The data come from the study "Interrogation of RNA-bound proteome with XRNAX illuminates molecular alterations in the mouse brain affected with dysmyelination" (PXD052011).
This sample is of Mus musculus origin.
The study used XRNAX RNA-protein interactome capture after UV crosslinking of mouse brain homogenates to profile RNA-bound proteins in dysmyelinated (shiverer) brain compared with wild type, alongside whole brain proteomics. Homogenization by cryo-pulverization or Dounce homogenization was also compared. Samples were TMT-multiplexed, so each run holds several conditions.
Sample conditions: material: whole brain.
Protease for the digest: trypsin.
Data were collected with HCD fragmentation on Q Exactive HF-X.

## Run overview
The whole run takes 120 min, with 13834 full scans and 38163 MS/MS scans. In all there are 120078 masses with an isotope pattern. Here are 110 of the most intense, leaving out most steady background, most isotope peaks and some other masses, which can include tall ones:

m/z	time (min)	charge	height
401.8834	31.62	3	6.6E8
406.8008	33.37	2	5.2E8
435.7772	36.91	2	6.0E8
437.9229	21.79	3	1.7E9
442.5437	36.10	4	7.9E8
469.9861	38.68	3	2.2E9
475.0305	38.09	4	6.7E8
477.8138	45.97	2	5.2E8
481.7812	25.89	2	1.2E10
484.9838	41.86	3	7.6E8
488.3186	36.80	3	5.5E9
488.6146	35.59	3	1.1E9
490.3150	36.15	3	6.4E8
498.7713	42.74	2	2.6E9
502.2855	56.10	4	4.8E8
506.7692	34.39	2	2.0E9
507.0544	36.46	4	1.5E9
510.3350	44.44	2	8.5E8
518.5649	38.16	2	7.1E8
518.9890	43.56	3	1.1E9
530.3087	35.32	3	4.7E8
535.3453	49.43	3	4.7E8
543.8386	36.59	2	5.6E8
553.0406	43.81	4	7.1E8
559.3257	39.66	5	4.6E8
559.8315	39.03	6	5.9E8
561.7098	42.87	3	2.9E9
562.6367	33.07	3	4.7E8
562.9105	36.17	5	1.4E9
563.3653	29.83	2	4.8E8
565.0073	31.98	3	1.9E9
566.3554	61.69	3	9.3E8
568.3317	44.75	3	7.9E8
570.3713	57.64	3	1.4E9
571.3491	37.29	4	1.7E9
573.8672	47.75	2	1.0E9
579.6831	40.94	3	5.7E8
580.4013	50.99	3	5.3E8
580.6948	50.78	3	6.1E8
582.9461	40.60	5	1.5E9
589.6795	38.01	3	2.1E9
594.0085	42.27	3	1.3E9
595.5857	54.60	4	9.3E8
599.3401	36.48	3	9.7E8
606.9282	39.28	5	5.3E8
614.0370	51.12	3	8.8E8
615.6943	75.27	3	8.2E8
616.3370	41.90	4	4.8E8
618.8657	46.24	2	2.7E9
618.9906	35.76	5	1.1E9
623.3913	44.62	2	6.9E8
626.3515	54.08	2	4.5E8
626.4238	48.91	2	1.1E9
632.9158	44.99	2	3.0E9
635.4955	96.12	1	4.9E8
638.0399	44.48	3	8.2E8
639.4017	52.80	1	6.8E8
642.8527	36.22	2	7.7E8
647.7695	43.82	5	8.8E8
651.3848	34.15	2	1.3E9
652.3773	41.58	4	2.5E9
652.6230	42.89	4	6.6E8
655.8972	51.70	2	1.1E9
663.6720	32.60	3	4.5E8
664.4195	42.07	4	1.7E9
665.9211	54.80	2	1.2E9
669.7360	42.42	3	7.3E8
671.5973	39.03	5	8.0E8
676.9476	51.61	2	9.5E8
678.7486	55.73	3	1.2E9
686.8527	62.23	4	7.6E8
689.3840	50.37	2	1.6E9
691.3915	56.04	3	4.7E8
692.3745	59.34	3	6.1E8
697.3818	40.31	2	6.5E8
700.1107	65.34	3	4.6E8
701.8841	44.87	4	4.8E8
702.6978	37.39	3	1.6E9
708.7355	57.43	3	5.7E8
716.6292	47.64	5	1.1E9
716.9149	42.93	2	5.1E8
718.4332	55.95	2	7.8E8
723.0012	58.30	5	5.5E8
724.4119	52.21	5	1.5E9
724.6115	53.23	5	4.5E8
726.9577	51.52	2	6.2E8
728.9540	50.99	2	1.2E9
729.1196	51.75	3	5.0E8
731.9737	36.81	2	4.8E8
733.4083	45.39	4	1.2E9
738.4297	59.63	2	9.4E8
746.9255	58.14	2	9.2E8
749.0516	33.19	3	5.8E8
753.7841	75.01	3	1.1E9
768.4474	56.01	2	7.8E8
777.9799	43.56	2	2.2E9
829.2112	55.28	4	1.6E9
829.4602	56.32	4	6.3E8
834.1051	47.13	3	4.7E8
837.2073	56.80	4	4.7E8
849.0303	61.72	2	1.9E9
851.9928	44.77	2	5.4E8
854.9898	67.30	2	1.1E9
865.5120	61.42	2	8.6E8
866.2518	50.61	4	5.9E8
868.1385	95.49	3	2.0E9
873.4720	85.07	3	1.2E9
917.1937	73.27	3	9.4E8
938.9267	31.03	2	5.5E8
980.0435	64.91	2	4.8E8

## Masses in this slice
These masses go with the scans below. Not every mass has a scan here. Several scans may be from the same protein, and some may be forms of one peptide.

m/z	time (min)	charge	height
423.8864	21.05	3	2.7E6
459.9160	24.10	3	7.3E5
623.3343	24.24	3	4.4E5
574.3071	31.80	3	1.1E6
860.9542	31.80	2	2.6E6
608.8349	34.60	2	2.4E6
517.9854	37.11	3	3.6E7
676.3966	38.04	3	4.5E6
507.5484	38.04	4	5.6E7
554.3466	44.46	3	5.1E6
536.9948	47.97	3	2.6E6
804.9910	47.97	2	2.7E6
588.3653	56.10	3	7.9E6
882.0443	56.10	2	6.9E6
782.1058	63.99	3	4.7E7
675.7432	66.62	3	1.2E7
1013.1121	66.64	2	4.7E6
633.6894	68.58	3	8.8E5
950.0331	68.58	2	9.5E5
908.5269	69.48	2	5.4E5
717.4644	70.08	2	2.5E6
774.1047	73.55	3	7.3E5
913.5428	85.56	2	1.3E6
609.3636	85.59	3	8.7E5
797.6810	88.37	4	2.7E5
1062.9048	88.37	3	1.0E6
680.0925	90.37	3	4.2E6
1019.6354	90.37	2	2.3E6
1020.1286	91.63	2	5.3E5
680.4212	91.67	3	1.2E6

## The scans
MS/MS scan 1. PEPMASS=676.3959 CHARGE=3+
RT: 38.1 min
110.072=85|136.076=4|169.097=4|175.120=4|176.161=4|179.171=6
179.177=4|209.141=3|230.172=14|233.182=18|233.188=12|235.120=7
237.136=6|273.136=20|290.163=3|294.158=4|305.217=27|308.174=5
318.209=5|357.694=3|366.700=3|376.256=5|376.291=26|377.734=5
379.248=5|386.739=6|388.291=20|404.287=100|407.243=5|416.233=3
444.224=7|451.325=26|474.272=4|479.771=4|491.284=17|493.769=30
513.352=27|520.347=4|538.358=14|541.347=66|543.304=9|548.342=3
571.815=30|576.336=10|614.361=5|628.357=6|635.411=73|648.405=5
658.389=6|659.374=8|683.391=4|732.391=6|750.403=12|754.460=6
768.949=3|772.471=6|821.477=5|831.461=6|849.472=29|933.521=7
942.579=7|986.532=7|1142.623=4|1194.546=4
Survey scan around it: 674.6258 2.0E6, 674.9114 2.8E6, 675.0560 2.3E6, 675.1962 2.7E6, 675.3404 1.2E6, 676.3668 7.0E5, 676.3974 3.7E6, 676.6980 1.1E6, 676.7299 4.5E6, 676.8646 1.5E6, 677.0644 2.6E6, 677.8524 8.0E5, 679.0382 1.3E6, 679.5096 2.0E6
Explained peaks: y1 +K(tmtpro) at 451.33, y2 +S at 538.36, y3 +P at 635.41, y3^2 at 318.21, y4 +H at 772.47, y4^2 at 386.74, y6 +GI at 942.58, y12^2 at 768.95, b1 +(tmtpro)-A at 376.26, b2 +N(deam) at 491.28, b5 +GTT at 750.40, b6 +V at 849.47, b7 +H at 986.53, b7^2 at 493.77, b8^2 +V at 543.30, b9 +G at 1142.62, b9^2 at 571.82, b10^2 +I at 628.36, y2-18 at 520.35, y4-18 at 754.46, y4-18^2 at 377.73, b5-18 at 732.39, b6-18 at 831.46, a6 at 821.48, VH-28 internal at 209.14, HP internal at 235.12, VH internal at 237.14, HVG internal at 294.16, GIH internal at 308.17, HVGI internal at 407.24, immonium H at 110.07, intact tag at 305.22
Peptide candidates: {"(tmtpro)-AN(deam)GTTVHVGIHPSK(tmtpro)": 0.99}

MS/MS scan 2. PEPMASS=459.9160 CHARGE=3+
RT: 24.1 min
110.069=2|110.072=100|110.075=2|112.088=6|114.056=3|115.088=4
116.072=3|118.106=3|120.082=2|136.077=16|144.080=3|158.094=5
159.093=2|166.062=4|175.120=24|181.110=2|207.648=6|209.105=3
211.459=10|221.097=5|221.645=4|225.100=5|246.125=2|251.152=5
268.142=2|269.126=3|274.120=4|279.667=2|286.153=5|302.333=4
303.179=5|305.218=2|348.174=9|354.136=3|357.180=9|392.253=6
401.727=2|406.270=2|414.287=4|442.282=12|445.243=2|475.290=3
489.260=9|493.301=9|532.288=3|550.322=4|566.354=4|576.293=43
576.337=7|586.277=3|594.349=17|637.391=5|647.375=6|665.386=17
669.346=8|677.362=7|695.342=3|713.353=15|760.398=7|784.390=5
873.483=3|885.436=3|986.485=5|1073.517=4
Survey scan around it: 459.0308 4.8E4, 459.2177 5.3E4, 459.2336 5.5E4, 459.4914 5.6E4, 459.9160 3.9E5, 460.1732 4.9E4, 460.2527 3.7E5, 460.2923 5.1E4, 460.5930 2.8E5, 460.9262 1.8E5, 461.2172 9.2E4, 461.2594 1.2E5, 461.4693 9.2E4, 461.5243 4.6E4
Explained peaks: y1 +R at 175.12, y2 +Q at 303.18, y3 +W at 489.26, y4 +S at 576.29, y5 +H at 713.35, y5^2 at 357.18, y6 +A at 784.39, y7 +T at 885.44, y8 +T at 986.49, b1 +(tmtpro)-S at 392.25, b2 +T at 493.30, b3 +T at 594.35, b4 +A at 665.39, b5^2 +H at 401.73, b6^2 +S at 445.24, y1-17 at 158.09, y2-17 at 286.15, y5-18 at 695.34, y5-18^2 at 348.17, b2-18 at 475.29, b3-18 at 576.34, b4-18 at 647.38, a3 at 566.35, a4 at 637.39, AH-28 internal at 181.11, AH internal at 209.11, HS internal at 225.10, SW-28 internal at 246.13, SW internal at 274.12, immonium H at 110.07, immonium R-17 at 112.09, immonium W at 159.09, intact tag at 305.22
Peptide candidates: {"(tmtpro)-STTAHSWQR": 0.99}

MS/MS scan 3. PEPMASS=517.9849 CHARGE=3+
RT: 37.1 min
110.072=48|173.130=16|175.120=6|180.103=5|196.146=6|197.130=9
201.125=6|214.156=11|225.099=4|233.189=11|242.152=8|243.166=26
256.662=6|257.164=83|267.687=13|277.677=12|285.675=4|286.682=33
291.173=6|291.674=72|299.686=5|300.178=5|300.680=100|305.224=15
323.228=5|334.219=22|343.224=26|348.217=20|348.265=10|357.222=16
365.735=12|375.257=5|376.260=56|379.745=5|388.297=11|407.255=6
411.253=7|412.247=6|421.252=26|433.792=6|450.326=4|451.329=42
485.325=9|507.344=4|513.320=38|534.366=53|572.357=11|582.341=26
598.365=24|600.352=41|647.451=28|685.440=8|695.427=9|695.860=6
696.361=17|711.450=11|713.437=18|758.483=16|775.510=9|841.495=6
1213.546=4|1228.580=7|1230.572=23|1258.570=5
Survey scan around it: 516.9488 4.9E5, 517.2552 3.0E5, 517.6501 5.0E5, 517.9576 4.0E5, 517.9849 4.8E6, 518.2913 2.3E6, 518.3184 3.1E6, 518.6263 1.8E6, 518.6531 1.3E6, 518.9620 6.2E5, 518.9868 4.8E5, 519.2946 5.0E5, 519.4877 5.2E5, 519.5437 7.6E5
Explained peaks: y1 +K(tmtpro) at 451.33, y2 +M(ox) at 598.37, y2^2 at 299.69, y3 +I at 711.45, b1 +(tmtpro)-A at 376.26, b2 +H at 513.32, b2^2 at 257.16, b3 +S at 600.35, b3^2 at 300.68, b4 +I at 713.44, b4^2 at 357.22, b5 +Q at 841.50, b5^2 at 421.25, y2-64 at 534.37, y2-64^2 at 267.69, y2-17^2 at 291.17, y3-64 at 647.45, y4-64 at 775.51, b3-18 at 582.34, b3-18^2 at 291.67, b4-18 at 695.43, b4-18^2 at 348.22, b5-18^2 at 412.25, a1 at 348.27, a2 at 485.33, a3 at 572.36, a4 at 685.44, SI-28 internal at 173.13, SI internal at 201.13, IQ-28 internal at 214.16, IQ internal at 242.15, immonium H at 110.07
Peptide candidates: {"(tmtpro)-AHSIQIM(ox)K(tmtpro)": 0.99}

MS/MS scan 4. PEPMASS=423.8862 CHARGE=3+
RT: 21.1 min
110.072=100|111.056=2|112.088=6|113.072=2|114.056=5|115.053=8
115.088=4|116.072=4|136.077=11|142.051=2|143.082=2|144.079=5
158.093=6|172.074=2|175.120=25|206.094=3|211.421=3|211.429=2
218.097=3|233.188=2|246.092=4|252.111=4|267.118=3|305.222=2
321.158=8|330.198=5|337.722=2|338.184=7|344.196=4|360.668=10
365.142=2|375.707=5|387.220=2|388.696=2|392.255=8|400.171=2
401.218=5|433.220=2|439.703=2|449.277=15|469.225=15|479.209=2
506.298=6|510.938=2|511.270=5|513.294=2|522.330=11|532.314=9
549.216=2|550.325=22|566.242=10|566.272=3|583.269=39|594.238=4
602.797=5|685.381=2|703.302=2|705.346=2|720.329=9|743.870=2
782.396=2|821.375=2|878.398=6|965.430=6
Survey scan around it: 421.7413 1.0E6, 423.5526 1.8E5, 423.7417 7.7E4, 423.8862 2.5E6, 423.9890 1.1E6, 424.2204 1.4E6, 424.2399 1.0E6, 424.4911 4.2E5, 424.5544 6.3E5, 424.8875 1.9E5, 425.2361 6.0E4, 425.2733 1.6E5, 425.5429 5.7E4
Explained peaks: y1 +R at 175.12, y2 +Y at 338.18, y3 +M at 469.23, y4 +N at 583.27, y5 +H at 720.33, y5^2 at 360.67, y6 +T at 821.38, y7 +G at 878.40, y7^2 at 439.70, b4^2 at 344.20, b5^2 +N at 401.22, y1-17 at 158.09, y2-17 at 321.16, y4-17 at 566.24, y5-17 at 703.30, NM-28 internal at 218.10, NM internal at 246.09, HN internal at 252.11, immonium H at 110.07, immonium R-17 at 112.09, immonium Y at 136.08
Peptide candidates: {"(tmtpro)-SGTHNMYR": 0.99}

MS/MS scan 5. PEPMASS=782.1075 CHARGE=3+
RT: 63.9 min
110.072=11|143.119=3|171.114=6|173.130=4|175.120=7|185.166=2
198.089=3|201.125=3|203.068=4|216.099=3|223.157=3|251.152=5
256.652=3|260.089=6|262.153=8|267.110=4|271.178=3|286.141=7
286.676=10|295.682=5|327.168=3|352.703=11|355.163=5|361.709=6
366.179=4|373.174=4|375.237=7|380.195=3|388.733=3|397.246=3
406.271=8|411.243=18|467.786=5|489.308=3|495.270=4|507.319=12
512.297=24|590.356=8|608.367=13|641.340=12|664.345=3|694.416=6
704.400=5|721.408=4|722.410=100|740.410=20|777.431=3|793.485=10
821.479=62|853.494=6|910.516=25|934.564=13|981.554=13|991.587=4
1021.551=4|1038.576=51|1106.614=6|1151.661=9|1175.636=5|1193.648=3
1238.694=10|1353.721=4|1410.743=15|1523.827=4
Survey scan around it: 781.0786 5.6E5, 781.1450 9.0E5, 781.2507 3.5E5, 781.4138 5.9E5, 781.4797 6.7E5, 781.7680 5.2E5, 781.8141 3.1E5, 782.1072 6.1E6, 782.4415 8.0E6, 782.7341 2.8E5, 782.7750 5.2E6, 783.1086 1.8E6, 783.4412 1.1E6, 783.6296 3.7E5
Explained peaks: y1 +R at 175.12, y2 +S at 262.15, y3 +L at 375.24, y4 +H at 512.30, y4^2 at 256.65, y5 +E at 641.34, y6 +V at 740.41, y7 +I at 853.49, y8 +G at 910.52, y9 +A at 981.55, y10 +G at 1038.58, y11 +L at 1151.66, y12 +S at 1238.69, y13 +D at 1353.72, y14 +G at 1410.74, y15 +L at 1523.83, b3 +(tmtpro)-TTT at 608.37, b4 +N at 722.41, b5 +V at 821.48, b6 +L at 934.56, b7 +G at 991.59, b8 +D at 1106.61, b9 +S at 1193.65, y4-17 at 495.27, y10-17 at 1021.55, b3-18 at 590.36, b4-18 at 704.40, b9-18 at 1175.64, a5 at 793.49, LG-28 internal at 143.12, LG internal at 171.11, SL-28 internal at 173.13, TN-18 internal at 198.09, SL internal at 201.13, DS internal at 203.07, TN internal at 216.10, HL-28 internal at 223.16, HL internal at 251.15, GDS internal at 260.09, EH internal at 267.11, LGD internal at 286.14, VEH internal at 366.18, LGDS internal at 373.17, EHL internal at 380.20, immonium H at 110.07
Peptide candidates: {"(tmtpro)-TTTNVLGDSLGAGIVEHLSR": 0.99}

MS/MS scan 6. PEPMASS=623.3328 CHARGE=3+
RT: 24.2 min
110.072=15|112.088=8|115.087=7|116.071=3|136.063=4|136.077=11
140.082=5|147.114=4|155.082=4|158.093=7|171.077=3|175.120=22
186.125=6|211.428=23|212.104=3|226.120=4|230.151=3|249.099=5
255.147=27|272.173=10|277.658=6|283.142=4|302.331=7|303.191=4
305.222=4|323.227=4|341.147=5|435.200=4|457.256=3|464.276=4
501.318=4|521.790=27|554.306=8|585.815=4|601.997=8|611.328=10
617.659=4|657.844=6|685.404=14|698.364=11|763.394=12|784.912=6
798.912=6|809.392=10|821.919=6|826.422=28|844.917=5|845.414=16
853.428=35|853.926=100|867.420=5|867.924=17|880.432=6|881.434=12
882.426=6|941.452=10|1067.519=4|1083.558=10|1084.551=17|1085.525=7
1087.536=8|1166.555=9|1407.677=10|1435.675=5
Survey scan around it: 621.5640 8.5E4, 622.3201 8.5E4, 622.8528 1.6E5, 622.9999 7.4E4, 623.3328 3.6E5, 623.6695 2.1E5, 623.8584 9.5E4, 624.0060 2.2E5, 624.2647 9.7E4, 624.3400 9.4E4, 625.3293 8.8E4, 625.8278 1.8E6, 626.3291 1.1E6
Explained peaks: y1 +R at 175.12, y2 +P at 272.17, y5 +GGA at 457.26, y6 +P at 554.31, y6^2 at 277.66, y7 +G at 611.33, y8 +S at 698.36, y9 +Q at 826.42, y10 +D at 941.45, y12 +PQ at 1166.56, y15 +GPS at 1407.68, b6^2 at 464.28, b7^2 +D at 521.79, b8^2 +Q at 585.82, b10^2 +SG at 657.84, b13^2 +PGG at 763.39, b14^2 +A at 798.91, y1-17 at 158.09, y2-17 at 255.15, y9-17 at 809.39, b2-17 at 501.32, b4-17 at 685.40, parent-17^3 at 617.66, GPG internal at 212.10, GAP internal at 226.12, PGGA internal at 283.14, PQD internal at 341.15, immonium R-17 at 112.09
Peptide candidates: {"(tmtpro)-RGPSPQDQSGPGGAPR": 0.99}

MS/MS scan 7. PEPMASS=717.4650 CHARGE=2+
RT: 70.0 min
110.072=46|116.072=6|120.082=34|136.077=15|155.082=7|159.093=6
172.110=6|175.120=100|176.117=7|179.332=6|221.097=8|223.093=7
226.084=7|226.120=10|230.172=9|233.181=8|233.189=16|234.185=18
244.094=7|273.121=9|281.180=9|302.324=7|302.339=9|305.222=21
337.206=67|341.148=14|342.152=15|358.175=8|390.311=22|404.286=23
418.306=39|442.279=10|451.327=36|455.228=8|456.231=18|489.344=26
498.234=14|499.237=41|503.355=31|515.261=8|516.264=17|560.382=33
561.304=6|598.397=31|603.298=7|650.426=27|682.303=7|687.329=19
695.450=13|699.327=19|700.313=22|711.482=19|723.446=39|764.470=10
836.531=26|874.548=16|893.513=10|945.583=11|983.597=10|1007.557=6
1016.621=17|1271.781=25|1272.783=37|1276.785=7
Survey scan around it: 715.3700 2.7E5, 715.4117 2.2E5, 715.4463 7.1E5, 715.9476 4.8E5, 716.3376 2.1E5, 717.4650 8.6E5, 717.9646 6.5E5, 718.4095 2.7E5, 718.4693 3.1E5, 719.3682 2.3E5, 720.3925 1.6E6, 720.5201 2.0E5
Explained peaks: y1 +K(tmtpro) at 451.33, y2 +F at 598.40, y3 +L at 711.48, y4 +Y at 874.55, y5 +A at 945.58, y6 +A at 1016.62, b1 +(tmtpro)-I at 418.31, b2 +A at 489.34, b3 +A at 560.38, b4 +Y at 723.45, b5 +L at 836.53, b6 +F at 983.60, a1 at 390.31, a4 at 695.45, immonium F at 120.08, immonium Y at 136.08
Peptide candidates: {"(tmtpro)-IAAYLFK(tmtpro)": 0.99}

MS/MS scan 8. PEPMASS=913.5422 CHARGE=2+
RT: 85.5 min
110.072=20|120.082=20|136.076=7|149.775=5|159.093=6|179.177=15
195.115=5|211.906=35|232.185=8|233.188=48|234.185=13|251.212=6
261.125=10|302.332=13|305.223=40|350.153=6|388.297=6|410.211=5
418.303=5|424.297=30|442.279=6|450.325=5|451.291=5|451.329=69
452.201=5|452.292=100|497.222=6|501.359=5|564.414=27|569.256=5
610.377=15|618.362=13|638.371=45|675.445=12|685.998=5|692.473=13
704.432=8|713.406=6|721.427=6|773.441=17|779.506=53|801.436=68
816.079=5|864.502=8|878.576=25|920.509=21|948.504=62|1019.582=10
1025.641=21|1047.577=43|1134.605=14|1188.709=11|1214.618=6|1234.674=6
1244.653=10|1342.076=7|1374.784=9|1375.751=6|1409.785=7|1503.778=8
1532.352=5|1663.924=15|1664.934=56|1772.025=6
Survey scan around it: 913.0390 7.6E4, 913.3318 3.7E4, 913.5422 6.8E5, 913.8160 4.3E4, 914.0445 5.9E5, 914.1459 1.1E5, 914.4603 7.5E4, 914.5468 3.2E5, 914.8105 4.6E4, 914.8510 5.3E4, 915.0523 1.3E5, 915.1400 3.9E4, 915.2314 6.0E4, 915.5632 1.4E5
Explained peaks: y1 +K(tmtpro) at 451.33, y2 +L at 564.41, y3 +Q at 692.47, y4 +S at 779.51, y5 +V at 878.58, y6 +F at 1025.64, y7 +Y at 1188.71, y8 +W at 1374.78, b1 +(tmtpro)-F at 452.29, b2 +W at 638.37, b3 +Y at 801.44, b4 +F at 948.50, b5 +V at 1047.58, b6 +S at 1134.61, b8 +QL at 1375.75, y3-17 at 675.45, b7-18 at 1244.65, a1 at 424.30, a2 at 610.38, a3 at 773.44, a4 at 920.51, a5 at 1019.58, WY internal at 350.15, YFV internal at 410.21, WYF internal at 497.22, immonium F at 120.08, immonium Y at 136.08, immonium W at 159.09
Peptide candidates: {"(tmtpro)-FWYFVSQLK(tmtpro)": 0.99}

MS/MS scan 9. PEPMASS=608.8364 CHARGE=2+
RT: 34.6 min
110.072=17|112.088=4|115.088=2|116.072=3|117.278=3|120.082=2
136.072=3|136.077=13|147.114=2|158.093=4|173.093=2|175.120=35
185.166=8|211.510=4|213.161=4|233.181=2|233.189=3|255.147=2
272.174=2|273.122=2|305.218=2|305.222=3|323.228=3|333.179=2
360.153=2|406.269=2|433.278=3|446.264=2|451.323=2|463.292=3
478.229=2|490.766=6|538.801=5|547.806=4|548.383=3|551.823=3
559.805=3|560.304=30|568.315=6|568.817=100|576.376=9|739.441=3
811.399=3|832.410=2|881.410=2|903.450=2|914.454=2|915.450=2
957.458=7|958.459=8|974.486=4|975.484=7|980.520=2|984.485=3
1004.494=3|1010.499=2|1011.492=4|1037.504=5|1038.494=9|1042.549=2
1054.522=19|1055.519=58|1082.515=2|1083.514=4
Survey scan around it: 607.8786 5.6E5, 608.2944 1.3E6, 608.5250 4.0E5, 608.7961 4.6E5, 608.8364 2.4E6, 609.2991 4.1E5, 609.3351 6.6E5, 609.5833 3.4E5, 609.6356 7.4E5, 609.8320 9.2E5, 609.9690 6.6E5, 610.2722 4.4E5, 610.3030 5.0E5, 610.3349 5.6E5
Explained peaks: y1 +R at 175.12, y4 +TSD at 478.23, y7 +GIY at 811.40, b1 +(tmtpro)-T at 406.27, b2 +G at 463.29, b3 +I at 576.38, b4 +Y at 739.44, b7 +TSD at 1042.55, y1-17 at 158.09, y2-17 at 273.12, y3-17 at 360.15, a3 at 548.38, immonium R-17 at 112.09, immonium Y at 136.08, intact tag at 305.22
Peptide candidates: {"(tmtpro)-TGIYTSDR": 0.95}

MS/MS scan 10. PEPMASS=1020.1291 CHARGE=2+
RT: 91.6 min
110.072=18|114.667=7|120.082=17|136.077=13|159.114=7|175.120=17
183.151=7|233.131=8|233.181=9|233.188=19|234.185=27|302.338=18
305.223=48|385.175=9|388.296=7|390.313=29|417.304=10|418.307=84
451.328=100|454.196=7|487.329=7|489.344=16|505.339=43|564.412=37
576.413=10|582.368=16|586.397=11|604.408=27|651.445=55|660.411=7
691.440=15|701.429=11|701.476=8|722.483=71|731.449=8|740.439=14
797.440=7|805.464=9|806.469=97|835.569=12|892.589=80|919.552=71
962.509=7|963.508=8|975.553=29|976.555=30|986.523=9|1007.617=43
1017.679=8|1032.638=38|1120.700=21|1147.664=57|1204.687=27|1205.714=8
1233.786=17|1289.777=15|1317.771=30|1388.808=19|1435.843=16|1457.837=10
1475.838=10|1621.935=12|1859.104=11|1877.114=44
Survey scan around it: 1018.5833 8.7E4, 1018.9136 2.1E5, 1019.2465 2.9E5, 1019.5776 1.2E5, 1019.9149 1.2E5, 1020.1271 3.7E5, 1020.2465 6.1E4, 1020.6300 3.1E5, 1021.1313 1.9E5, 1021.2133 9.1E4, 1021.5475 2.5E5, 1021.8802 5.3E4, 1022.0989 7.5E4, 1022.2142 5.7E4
Explained peaks: y1 +K(tmtpro) at 451.33, y2 +L at 564.41, y3 +S at 651.45, y4 +A at 722.48, y5 +I at 835.57, y6 +G at 892.59, y7 +N(deam) at 1007.62, y8 +I at 1120.70, y9 +L at 1233.79, y11 +SD at 1435.84, y13 +SV at 1621.94, b1 +(tmtpro)-I at 418.31, b2 +S at 505.34, b3 +V at 604.41, b4 +S at 691.44, b5 +D at 806.47, b6 +L at 919.55, b7 +I at 1032.64, b8 +N(deam) at 1147.66, b9 +G at 1204.69, b10 +I at 1317.77, b11 +A at 1388.81, b12 +S at 1475.84, b2-18 at 487.33, b3-18 at 586.40, b12-18 at 1457.84, a1 at 390.31, a3 at 576.41, a10 at 1289.78
Peptide candidates: {"(tmtpro)-ISVSDLIN(deam)GIASLK(tmtpro)": 0.99}

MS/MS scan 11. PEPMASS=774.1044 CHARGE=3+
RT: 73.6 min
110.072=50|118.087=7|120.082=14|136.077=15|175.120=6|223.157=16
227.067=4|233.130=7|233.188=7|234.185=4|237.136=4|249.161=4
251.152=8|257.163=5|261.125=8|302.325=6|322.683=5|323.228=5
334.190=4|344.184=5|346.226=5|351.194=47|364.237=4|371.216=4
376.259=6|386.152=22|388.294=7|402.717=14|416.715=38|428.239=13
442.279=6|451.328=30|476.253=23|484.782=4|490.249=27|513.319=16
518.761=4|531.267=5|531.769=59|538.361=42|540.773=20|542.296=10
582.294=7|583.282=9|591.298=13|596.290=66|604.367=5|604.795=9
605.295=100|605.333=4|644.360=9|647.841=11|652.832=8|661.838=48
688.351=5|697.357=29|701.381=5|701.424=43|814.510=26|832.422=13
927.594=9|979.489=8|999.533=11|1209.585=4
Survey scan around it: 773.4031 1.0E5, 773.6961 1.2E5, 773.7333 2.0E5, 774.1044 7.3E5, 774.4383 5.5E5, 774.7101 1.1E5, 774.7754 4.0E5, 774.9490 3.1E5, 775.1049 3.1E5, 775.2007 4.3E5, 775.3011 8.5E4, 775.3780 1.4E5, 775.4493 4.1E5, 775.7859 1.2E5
Explained peaks: y1 +K(tmtpro) at 451.33, y2 +S at 538.36, y3 +Y at 701.42, y4 +L at 814.51, y5 +I at 927.59, b1 +(tmtpro)-A at 376.26, b2 +H at 513.32, b2^2 at 257.16, b3 +M at 644.36, b3^2 at 322.68, b4 +G at 701.38, b4^2 at 351.19, b5 +M at 832.42, b5^2 at 416.72, b6 +F at 979.49, b6^2 at 490.25, b7^2 +T at 540.77, b8 +E at 1209.59, b8^2 at 605.30, b9^2 +L at 661.84, b10^2 +A at 697.36, b7-18^2 at 531.77, b8-18^2 at 596.29, b9-18^2 at 652.83, b10-18^2 at 688.35, TEL internal at 344.18, immonium H at 110.07, immonium F at 120.08, immonium Y at 136.08
Peptide candidates: {"(tmtpro)-AHMGMFTELAILYSK(tmtpro)": 0.99}

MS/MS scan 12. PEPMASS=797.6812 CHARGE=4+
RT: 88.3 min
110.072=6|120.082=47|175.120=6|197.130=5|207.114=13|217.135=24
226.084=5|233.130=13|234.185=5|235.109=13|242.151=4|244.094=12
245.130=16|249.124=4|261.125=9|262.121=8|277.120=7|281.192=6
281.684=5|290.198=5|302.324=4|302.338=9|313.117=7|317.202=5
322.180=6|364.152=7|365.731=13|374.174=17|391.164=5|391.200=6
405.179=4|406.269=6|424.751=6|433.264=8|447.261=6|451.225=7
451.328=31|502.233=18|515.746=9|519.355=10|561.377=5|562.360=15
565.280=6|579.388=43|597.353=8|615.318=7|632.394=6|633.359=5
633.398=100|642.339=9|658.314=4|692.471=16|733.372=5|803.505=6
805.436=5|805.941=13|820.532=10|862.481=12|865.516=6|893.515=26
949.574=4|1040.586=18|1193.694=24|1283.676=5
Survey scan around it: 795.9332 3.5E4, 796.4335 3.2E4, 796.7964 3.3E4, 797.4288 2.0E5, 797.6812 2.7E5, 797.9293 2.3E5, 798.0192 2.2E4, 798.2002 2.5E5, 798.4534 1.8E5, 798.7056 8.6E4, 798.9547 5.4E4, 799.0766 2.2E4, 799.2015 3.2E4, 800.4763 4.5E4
Explained peaks: y1 +K(tmtpro) at 451.33, y2 +Q at 579.39, y2^2 at 290.20, y3 +I at 692.47, y4 +Q at 820.53, y5 +E at 949.57, y7 +PF at 1193.69, y7^2 at 597.35, b1 +(tmtpro)-T at 406.27, b2 +L at 519.36, b3 +N at 633.40, b5 +PY at 893.52, b6 +F at 1040.59, b8 +NE at 1283.68, y2-18 at 561.38, y2-17 at 562.36, y2-17^2 at 281.68, y4-17 at 803.51, a5 at 865.52, SF-28 internal at 207.11, PF-28 internal at 217.14, NE-18 internal at 226.08, PY-28 internal at 233.13, SF internal at 235.11, QI internal at 242.15, NE internal at 244.09, PF internal at 245.13, FE-28 internal at 249.12, PY internal at 261.13, FN internal at 262.12, FE internal at 277.12, ESF internal at 364.15, PFE internal at 374.17, FNE internal at 391.16, FEQ internal at 405.18, PFEQ internal at 502.23, PFEQI internal at 615.32, immonium F at 120.08
Peptide candidates: {"(tmtpro)-TLNPYFNESFSFEIPFEQIQK(tmtpro) picked at isotope +1": 0.99}

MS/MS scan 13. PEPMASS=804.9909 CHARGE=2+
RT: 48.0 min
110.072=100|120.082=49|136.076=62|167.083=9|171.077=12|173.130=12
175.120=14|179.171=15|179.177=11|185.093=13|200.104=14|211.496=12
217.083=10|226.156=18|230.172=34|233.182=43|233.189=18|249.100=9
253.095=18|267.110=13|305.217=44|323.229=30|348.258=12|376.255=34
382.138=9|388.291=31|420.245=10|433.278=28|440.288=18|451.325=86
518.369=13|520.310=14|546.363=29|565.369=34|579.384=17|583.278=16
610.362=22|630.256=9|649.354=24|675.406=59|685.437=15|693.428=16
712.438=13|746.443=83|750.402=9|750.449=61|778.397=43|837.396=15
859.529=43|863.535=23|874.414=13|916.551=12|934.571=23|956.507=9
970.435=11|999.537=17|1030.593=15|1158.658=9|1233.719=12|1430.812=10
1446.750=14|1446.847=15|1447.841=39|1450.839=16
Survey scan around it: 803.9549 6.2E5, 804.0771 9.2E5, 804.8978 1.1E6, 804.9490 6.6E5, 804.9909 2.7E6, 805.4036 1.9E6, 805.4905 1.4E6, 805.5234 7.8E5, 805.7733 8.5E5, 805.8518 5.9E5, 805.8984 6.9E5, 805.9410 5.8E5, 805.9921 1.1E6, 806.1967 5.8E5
Explained peaks: y1 +K(tmtpro) at 451.33, y2 +Q at 579.38, y3 +N at 693.43, y4 +G at 750.45, y5 +I at 863.54, y6 +A at 934.57, y9 +GLE at 1233.72, b1 +(tmtpro)-A at 376.26, b2 +G at 433.28, b3 +L at 546.36, b4 +E at 675.41, b5 +A at 746.44, b6 +I at 859.53, b7 +G at 916.55, b8 +N at 1030.59, b9 +Q at 1158.66, a1 at 348.26, a3 at 518.37, intact tag at 305.22
Peptide candidates: {"(tmtpro)-AGLEAIGNQK(tmtpro)": 0.99}

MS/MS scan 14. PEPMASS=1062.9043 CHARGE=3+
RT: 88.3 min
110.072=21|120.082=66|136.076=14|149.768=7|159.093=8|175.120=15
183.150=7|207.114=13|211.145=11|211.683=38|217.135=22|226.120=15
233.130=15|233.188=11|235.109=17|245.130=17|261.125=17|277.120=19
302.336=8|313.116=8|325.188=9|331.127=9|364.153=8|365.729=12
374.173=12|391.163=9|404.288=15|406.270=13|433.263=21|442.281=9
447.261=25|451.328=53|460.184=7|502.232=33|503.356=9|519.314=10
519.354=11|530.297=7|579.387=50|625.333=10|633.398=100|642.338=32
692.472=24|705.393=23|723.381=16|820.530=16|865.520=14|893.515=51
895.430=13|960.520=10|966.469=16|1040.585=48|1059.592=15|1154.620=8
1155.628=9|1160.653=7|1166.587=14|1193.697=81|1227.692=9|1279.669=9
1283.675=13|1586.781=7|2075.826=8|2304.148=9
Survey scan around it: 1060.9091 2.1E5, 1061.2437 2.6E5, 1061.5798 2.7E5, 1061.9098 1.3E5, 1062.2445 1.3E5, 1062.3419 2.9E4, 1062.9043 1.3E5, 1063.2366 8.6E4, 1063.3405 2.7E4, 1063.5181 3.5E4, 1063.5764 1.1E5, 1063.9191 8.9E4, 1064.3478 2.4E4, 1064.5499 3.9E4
Explained peaks: y1 +K(tmtpro) at 451.33, y2 +Q at 579.39, y3 +I at 692.47, y4 +Q at 820.53, y7 +PFE at 1193.70, b1 +(tmtpro)-T at 406.27, b2 +L at 519.35, b3 +N at 633.40, b5 +PY at 893.52, b6 +F at 1040.59, b7 +N at 1154.62, b8 +E at 1283.68, a5 at 865.52, IP-28 internal at 183.15, SF-28 internal at 207.11, IP internal at 211.15, PF-28 internal at 217.14, PY-28 internal at 233.13, SF internal at 235.11, PF internal at 245.13, PY internal at 261.13, FE internal at 277.12, NES-18 internal at 313.12, LNP internal at 325.19, NES internal at 331.13, ESF internal at 364.15, PFE internal at 374.17, FNE internal at 391.16, PFEQ internal at 502.23, immonium F at 120.08, immonium Y at 136.08, b7 isotope at 1155.63
Peptide candidates: {"(tmtpro)-TLNPYFNESFSFEIPFEQIQK(tmtpro)": 0.99}

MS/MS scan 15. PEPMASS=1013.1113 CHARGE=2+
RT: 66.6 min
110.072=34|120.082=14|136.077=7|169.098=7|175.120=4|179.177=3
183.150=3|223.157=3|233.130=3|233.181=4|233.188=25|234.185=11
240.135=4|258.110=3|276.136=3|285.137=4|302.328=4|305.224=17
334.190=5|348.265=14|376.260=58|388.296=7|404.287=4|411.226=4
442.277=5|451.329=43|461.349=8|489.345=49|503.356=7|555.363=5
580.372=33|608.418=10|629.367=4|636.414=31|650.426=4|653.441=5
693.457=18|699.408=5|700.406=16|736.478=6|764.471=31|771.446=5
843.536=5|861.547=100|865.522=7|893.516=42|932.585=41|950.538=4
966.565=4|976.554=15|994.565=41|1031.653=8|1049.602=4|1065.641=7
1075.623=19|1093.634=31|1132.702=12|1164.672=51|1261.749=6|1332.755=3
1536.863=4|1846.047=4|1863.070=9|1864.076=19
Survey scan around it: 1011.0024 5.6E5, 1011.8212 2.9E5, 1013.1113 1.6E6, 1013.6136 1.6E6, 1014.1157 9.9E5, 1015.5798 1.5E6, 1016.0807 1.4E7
Explained peaks: y1 +K(tmtpro) at 451.33, y2 +E at 580.37, y3 +I at 693.46, y5 +PA at 861.55, y6 +A at 932.59, y7 +V at 1031.65, y8 +T at 1132.70, y9 +E at 1261.75, y11 +FQ at 1536.86, b1 +(tmtpro)-A at 376.26, b2 +L at 489.35, b3 +F at 636.41, b4 +Q at 764.47, b5 +E at 893.52, b6 +T at 994.57, b7 +V at 1093.63, b8 +A at 1164.67, b10 +PA at 1332.76, y5-18 at 843.54, b6-18 at 976.55, b7-18 at 1075.62, a1 at 348.27, a2 at 461.35, a3 at 608.42, a4 at 736.48, a5 at 865.52, a6 at 966.57, a7 at 1065.64, AP internal at 169.10, APA internal at 240.14, QE internal at 258.11, FQ internal at 276.14, PAIE internal at 411.23, immonium F at 120.08
Peptide candidates: {"(tmtpro)-ALFQETVAPAIEK(tmtpro)": 0.99}

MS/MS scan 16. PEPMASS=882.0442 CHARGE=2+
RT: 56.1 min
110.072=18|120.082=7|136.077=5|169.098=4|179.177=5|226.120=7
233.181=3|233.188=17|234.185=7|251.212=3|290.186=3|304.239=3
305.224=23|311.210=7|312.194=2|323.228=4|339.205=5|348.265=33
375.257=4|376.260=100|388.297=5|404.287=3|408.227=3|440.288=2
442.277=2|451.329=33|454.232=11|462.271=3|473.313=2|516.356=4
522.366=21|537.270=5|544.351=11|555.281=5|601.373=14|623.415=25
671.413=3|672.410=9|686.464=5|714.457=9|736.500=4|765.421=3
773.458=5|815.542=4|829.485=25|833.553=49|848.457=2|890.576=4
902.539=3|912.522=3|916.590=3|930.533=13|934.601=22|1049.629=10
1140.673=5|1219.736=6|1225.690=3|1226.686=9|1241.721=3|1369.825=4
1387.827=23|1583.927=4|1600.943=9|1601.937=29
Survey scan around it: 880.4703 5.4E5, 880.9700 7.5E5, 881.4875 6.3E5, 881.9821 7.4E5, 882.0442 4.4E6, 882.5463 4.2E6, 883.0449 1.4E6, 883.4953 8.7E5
Explained peaks: y1 +K(tmtpro) at 451.33, y2 +A at 522.37, y3 +T at 623.42, y4 +L at 736.50, y5 +P at 833.55, y6 +T at 934.60, y7 +D at 1049.63, y9 +GI at 1219.74, y11 +PA at 1387.83, b1 +(tmtpro)-A at 376.26, b2 +P at 473.31, b3 +A at 544.35, b4 +G at 601.37, b5 +I at 714.46, b6 +D at 829.49, b7 +T at 930.53, b9 +PL at 1140.67, b10 +T at 1241.72, y5-18 at 815.54, y6-18 at 916.59, y11-18 at 1369.83, b7-18 at 912.52, a1 at 348.27, a3 at 516.36, a5 at 686.46, a7 at 902.54, PA internal at 169.10, PAG internal at 226.12, TPL internal at 312.19, PAGI internal at 339.21, PAGID internal at 454.23
Peptide candidates: {"(tmtpro)-APAGIDTPLTAK(tmtpro)": 0.99}

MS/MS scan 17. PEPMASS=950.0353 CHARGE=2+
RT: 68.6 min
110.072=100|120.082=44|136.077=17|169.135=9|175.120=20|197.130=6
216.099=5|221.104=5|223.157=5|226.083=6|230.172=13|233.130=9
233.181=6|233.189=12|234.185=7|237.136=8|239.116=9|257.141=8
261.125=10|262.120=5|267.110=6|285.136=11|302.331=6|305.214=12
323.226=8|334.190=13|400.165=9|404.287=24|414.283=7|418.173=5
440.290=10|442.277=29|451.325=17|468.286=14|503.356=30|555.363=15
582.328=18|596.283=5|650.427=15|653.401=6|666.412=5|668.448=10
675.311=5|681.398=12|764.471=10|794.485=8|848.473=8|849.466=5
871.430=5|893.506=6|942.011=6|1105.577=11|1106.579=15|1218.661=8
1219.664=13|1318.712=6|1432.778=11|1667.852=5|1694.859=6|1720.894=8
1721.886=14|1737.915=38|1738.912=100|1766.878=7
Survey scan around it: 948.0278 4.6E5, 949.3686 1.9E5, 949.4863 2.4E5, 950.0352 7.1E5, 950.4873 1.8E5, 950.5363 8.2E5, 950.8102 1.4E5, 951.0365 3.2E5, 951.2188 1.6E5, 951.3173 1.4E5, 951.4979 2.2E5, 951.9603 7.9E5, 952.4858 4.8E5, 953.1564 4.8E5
Explained peaks: y1 +R at 175.12, y7 at 848.47, y10 +GAE at 1105.58, y11 +L at 1218.66, b1 +(tmtpro)-Y at 468.29, b2 +N at 582.33, b3 +V at 681.40, b4 +L at 794.49, a1 at 440.29, a3 at 653.40, immonium Y at 136.08
Peptide candidates: {"(tmtpro)-YNVLGAETVLTQMR": 0.90}

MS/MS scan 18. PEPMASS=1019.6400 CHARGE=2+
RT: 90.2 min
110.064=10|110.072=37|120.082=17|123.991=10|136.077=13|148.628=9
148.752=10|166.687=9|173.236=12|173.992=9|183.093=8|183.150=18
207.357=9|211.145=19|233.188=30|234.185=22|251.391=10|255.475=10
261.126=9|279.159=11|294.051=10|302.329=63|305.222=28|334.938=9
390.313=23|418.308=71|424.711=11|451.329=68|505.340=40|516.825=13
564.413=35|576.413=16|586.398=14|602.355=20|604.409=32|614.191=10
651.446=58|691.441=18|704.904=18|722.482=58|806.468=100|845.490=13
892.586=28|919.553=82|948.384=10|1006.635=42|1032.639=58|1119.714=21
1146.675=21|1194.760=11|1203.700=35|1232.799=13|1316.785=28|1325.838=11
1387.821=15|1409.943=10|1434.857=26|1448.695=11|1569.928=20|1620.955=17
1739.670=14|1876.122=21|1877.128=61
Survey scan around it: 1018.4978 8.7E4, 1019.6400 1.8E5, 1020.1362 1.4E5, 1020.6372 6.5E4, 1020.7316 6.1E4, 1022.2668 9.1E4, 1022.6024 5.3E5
Compared with scan 10, the neutral mass is about 0.98 Da lighter. The peaks in common include scan 10's b5, b6, b7, y1, y2, y3, y4 and y6. Moved by the same mass: scan 10's b8 to 1146.68, b9 to 1203.70, b10 to 1316.79, b11 to 1387.82, y7 to 1006.64.
Explained peaks: y1 +K(tmtpro) at 451.33, y2 +L at 564.41, y3 +S at 651.45, y4 +A at 722.48, y6 +GI at 892.59, y7 +N at 1006.64, y8 +I at 1119.71, y9 +L at 1232.80, y11 +SD at 1434.86, y13 +SV at 1620.96, b1 +(tmtpro)-I at 418.31, b2 +S at 505.34, b3 +V at 604.41, b4 +S at 691.44, b5 +D at 806.47, b6 +L at 919.55, b7 +I at 1032.64, b8 +N at 1146.68, b9 +G at 1203.70, b10 +I at 1316.79, b11 +A at 1387.82, b3-18 at 586.40, b13-18 at 1569.93, a1 at 390.31, a3 at 576.41
Peptide candidates: {"(tmtpro)-ISVSDLINGIASLK(tmtpro)": 0.99}

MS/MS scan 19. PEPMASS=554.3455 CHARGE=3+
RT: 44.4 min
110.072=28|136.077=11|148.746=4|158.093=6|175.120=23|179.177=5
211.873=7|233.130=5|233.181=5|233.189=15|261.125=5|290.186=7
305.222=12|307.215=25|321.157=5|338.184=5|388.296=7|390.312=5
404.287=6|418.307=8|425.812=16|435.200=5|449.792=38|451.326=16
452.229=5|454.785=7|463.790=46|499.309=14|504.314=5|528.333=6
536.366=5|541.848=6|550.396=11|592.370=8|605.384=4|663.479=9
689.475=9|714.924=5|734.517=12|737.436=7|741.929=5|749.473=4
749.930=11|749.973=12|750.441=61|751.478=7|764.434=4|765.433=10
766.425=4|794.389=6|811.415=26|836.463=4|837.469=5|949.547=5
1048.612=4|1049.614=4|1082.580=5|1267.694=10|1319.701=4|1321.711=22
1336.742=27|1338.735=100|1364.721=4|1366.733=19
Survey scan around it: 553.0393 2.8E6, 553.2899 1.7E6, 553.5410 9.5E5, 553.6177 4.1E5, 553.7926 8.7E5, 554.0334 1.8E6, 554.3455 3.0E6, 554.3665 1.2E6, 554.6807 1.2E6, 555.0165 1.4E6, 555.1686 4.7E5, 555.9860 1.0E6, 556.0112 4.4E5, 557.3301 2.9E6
Explained peaks: y1 +R at 175.12, y2 +Y at 338.18, y3 +N at 452.23, y6 +PYV at 811.42, b1 +(tmtpro)-L at 418.31, b2^2 +K(tmtpro) at 425.81, y1-17 at 158.09, y2-17 at 321.16, y3-17 at 435.20, y6-17 at 794.39, immonium Y at 136.08
Peptide candidates: {"(tmtpro)-LK(tmtpro)PYVNYR": 0.90}

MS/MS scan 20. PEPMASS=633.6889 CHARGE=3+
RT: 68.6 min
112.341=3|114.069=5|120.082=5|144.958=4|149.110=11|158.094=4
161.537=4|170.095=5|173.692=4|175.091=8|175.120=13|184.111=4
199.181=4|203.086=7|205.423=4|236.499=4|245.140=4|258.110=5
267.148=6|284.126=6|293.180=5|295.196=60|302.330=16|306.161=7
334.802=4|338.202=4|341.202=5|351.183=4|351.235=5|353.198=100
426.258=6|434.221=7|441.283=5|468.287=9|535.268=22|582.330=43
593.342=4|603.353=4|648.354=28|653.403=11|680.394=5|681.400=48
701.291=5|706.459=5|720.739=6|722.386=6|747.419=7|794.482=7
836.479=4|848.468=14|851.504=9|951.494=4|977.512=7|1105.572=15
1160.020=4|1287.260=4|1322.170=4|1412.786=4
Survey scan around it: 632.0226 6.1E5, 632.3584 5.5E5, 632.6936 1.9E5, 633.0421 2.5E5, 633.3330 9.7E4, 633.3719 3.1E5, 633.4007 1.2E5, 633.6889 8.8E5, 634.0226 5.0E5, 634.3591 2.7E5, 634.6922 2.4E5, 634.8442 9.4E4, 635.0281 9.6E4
The same neutral mass as scan 17, in a different charge state and at about the same time. Recurring here: scan 17's b1, b2, b3, b4, y1, y7 and y10.
Explained peaks: y1 +R at 175.12, y2 +M at 306.16, y3 +Q at 434.22, y4 +T at 535.27, y5 +L at 648.35, y6 +V at 747.42, y7 +T at 848.47, y8 +E at 977.51, y10 +GA at 1105.57, b1 +(tmtpro)-Y at 468.29, b2 +N at 582.33, b3 +V at 681.40, b4 +L at 794.48, b5 +G at 851.50, y1-17 at 158.09, a3 at 653.40, GAE internal at 258.11
Peptide candidates: {"(tmtpro)-YNVLGAETVLTQMR": 0.99}

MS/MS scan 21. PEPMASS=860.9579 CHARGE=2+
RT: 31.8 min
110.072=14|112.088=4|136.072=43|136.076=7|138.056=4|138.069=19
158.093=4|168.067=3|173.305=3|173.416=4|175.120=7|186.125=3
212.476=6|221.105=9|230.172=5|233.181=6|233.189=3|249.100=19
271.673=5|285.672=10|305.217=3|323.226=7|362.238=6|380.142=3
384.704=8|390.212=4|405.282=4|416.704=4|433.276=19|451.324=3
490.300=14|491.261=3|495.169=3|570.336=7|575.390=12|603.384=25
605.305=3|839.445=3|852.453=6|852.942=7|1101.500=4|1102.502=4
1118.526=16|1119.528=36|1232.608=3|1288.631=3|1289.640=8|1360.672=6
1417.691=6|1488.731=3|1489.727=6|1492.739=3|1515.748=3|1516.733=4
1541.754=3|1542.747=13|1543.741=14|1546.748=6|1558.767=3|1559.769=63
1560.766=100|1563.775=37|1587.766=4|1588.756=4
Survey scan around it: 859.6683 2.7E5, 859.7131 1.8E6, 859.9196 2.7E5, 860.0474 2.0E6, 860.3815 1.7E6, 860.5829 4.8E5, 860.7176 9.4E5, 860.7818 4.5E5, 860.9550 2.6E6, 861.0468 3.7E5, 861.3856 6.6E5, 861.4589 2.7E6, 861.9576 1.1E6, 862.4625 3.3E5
Explained peaks: y1 +R at 175.12, y4 +GTG at 390.21, y5 +T at 491.26, y6 +N at 605.31, y11 at 1118.53, y13 +GL at 1288.63, b1 +(tmtpro)-G at 362.24, b2 +A at 433.28, b3 +G at 490.30, b4 +L at 603.38, y1-17 at 158.09, y11-17 at 1101.50, a2 at 405.28, a4 at 575.39, immonium R-17 at 112.09, intact tag at 305.22, y11-17 isotope at 1102.50
Peptide candidates: {"(tmtpro)-GAGLPSQNSNTGTGR": 0.99}

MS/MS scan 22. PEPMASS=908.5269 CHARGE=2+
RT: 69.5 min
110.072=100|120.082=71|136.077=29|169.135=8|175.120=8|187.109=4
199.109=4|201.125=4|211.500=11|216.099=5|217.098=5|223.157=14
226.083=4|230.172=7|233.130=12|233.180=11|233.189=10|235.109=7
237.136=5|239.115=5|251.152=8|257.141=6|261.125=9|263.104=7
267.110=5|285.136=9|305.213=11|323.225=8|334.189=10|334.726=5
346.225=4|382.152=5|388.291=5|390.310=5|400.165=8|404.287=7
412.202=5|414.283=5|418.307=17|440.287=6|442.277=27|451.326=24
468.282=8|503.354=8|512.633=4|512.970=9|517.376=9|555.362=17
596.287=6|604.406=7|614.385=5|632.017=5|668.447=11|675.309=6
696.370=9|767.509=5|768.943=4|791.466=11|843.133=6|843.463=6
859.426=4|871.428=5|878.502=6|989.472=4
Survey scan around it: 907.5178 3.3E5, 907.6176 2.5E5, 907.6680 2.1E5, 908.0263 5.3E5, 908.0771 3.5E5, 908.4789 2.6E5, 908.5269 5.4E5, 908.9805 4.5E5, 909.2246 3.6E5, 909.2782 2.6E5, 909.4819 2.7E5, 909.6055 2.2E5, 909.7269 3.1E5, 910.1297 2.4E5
Explained peaks: y1 +K(tmtpro) at 451.33, y4 +PNE at 791.47, y5 +S at 878.50, b1 +(tmtpro)-L at 418.31, b2 +V at 517.38, b3 +S at 604.41, a1 at 390.31, immonium F at 120.08
Peptide candidates: {"(tmtpro)-LVSWFSPNEK(tmtpro) picked at isotope +1": 0.75}

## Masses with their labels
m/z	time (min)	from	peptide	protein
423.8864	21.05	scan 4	(tmtpro)-SGTHNMYR	Rpl18a
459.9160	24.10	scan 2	(tmtpro)-STTAHSWQR	Gpatch8
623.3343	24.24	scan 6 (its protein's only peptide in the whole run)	(tmtpro)-RGPSPQDQSGPGGAPR	Clptm1 (rests on one peptide)
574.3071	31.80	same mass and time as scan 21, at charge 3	(tmtpro)-GAGLPSQNSNTGTGR	Gpatch8
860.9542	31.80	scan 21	(tmtpro)-GAGLPSQNSNTGTGR	Gpatch8
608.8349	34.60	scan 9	(tmtpro)-TGIYTSDR	Mrpl41
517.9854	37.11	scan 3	(tmtpro)-AHSIQIM(ox)K(tmtpro)	Rpl18a
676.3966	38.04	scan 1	(tmtpro)-AN(deam)GTTVHVGIHPSK(tmtpro)	Rpl26
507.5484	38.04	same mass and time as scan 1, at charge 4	(tmtpro)-AN(deam)GTTVHVGIHPSK(tmtpro)	Rpl26
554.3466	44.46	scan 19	(tmtpro)-LK(tmtpro)PYVNYR	Mrpl41
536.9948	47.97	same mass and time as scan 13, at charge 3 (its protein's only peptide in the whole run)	(tmtpro)-AGLEAIGNQK(tmtpro)	Sparcl1 (rests on one peptide)
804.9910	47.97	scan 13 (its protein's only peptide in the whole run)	(tmtpro)-AGLEAIGNQK(tmtpro)	Sparcl1 (rests on one peptide)
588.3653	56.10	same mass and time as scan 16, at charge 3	(tmtpro)-APAGIDTPLTAK(tmtpro)	Mrpl41
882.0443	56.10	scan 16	(tmtpro)-APAGIDTPLTAK(tmtpro)	Mrpl41
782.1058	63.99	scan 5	(tmtpro)-TTTNVLGDSLGAGIVEHLSR	Slc1a3
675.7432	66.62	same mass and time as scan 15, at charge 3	(tmtpro)-ALFQETVAPAIEK(tmtpro)	Mrpl41
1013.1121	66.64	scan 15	(tmtpro)-ALFQETVAPAIEK(tmtpro)	Mrpl41
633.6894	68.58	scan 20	(tmtpro)-YNVLGAETVLTQMR	Hnrnpul2
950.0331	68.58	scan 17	(tmtpro)-YNVLGAETVLTQMR	Hnrnpul2
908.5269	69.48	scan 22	(tmtpro)-LVSWFSPNEK(tmtpro) picked at isotope +1 (uncertain)	a variant or close relative of Cd47, if the peptide is right
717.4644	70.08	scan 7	(tmtpro)-IAAYLFK(tmtpro)	Cltc
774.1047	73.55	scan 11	(tmtpro)-AHMGMFTELAILYSK(tmtpro)	Cltc
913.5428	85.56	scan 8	(tmtpro)-FWYFVSQLK(tmtpro)	Rpl18a
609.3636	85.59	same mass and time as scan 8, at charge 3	(tmtpro)-FWYFVSQLK(tmtpro)	Rpl18a
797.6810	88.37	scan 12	(tmtpro)-TLNPYFNESFSFEIPFEQIQK(tmtpro) picked at isotope +1	Syt2
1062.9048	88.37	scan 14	(tmtpro)-TLNPYFNESFSFEIPFEQIQK(tmtpro)	Syt2
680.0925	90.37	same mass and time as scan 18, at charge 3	(tmtpro)-ISVSDLINGIASLK(tmtpro)	Cd47
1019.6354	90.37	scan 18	(tmtpro)-ISVSDLINGIASLK(tmtpro)	Cd47
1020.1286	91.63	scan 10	(tmtpro)-ISVSDLIN(deam)GIASLK(tmtpro)	Cd47
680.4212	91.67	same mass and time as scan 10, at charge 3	(tmtpro)-ISVSDLIN(deam)GIASLK(tmtpro)	Cd47

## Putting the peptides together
- Scans 2 and 21: 2 peptides of G patch domain-containing protein 8 (Gpatch8, A2A6A1). These scans cover residues 980-988 and 1064-1078 of its 1505 residues.
- Scans 3, 4 and 8: 3 peptides of Large ribosomal subunit protein eL20 (Rpl18a, P62717). These scans cover residues 44-52, 88-95 and 121-128 of its 176 residues.
- Scans 7 and 11: 2 peptides of Clathrin heavy chain 1 (Cltc, Q68FD5). These scans cover residues 1312-1326 and 1510-1516 of its 1675 residues.
- Scans 9, 15, 16 and 19: 4 peptides of Large ribosomal subunit protein mL41 (Mrpl41, Q9CQN7). These scans cover residues 39-46 and 68-100 of its 135 residues.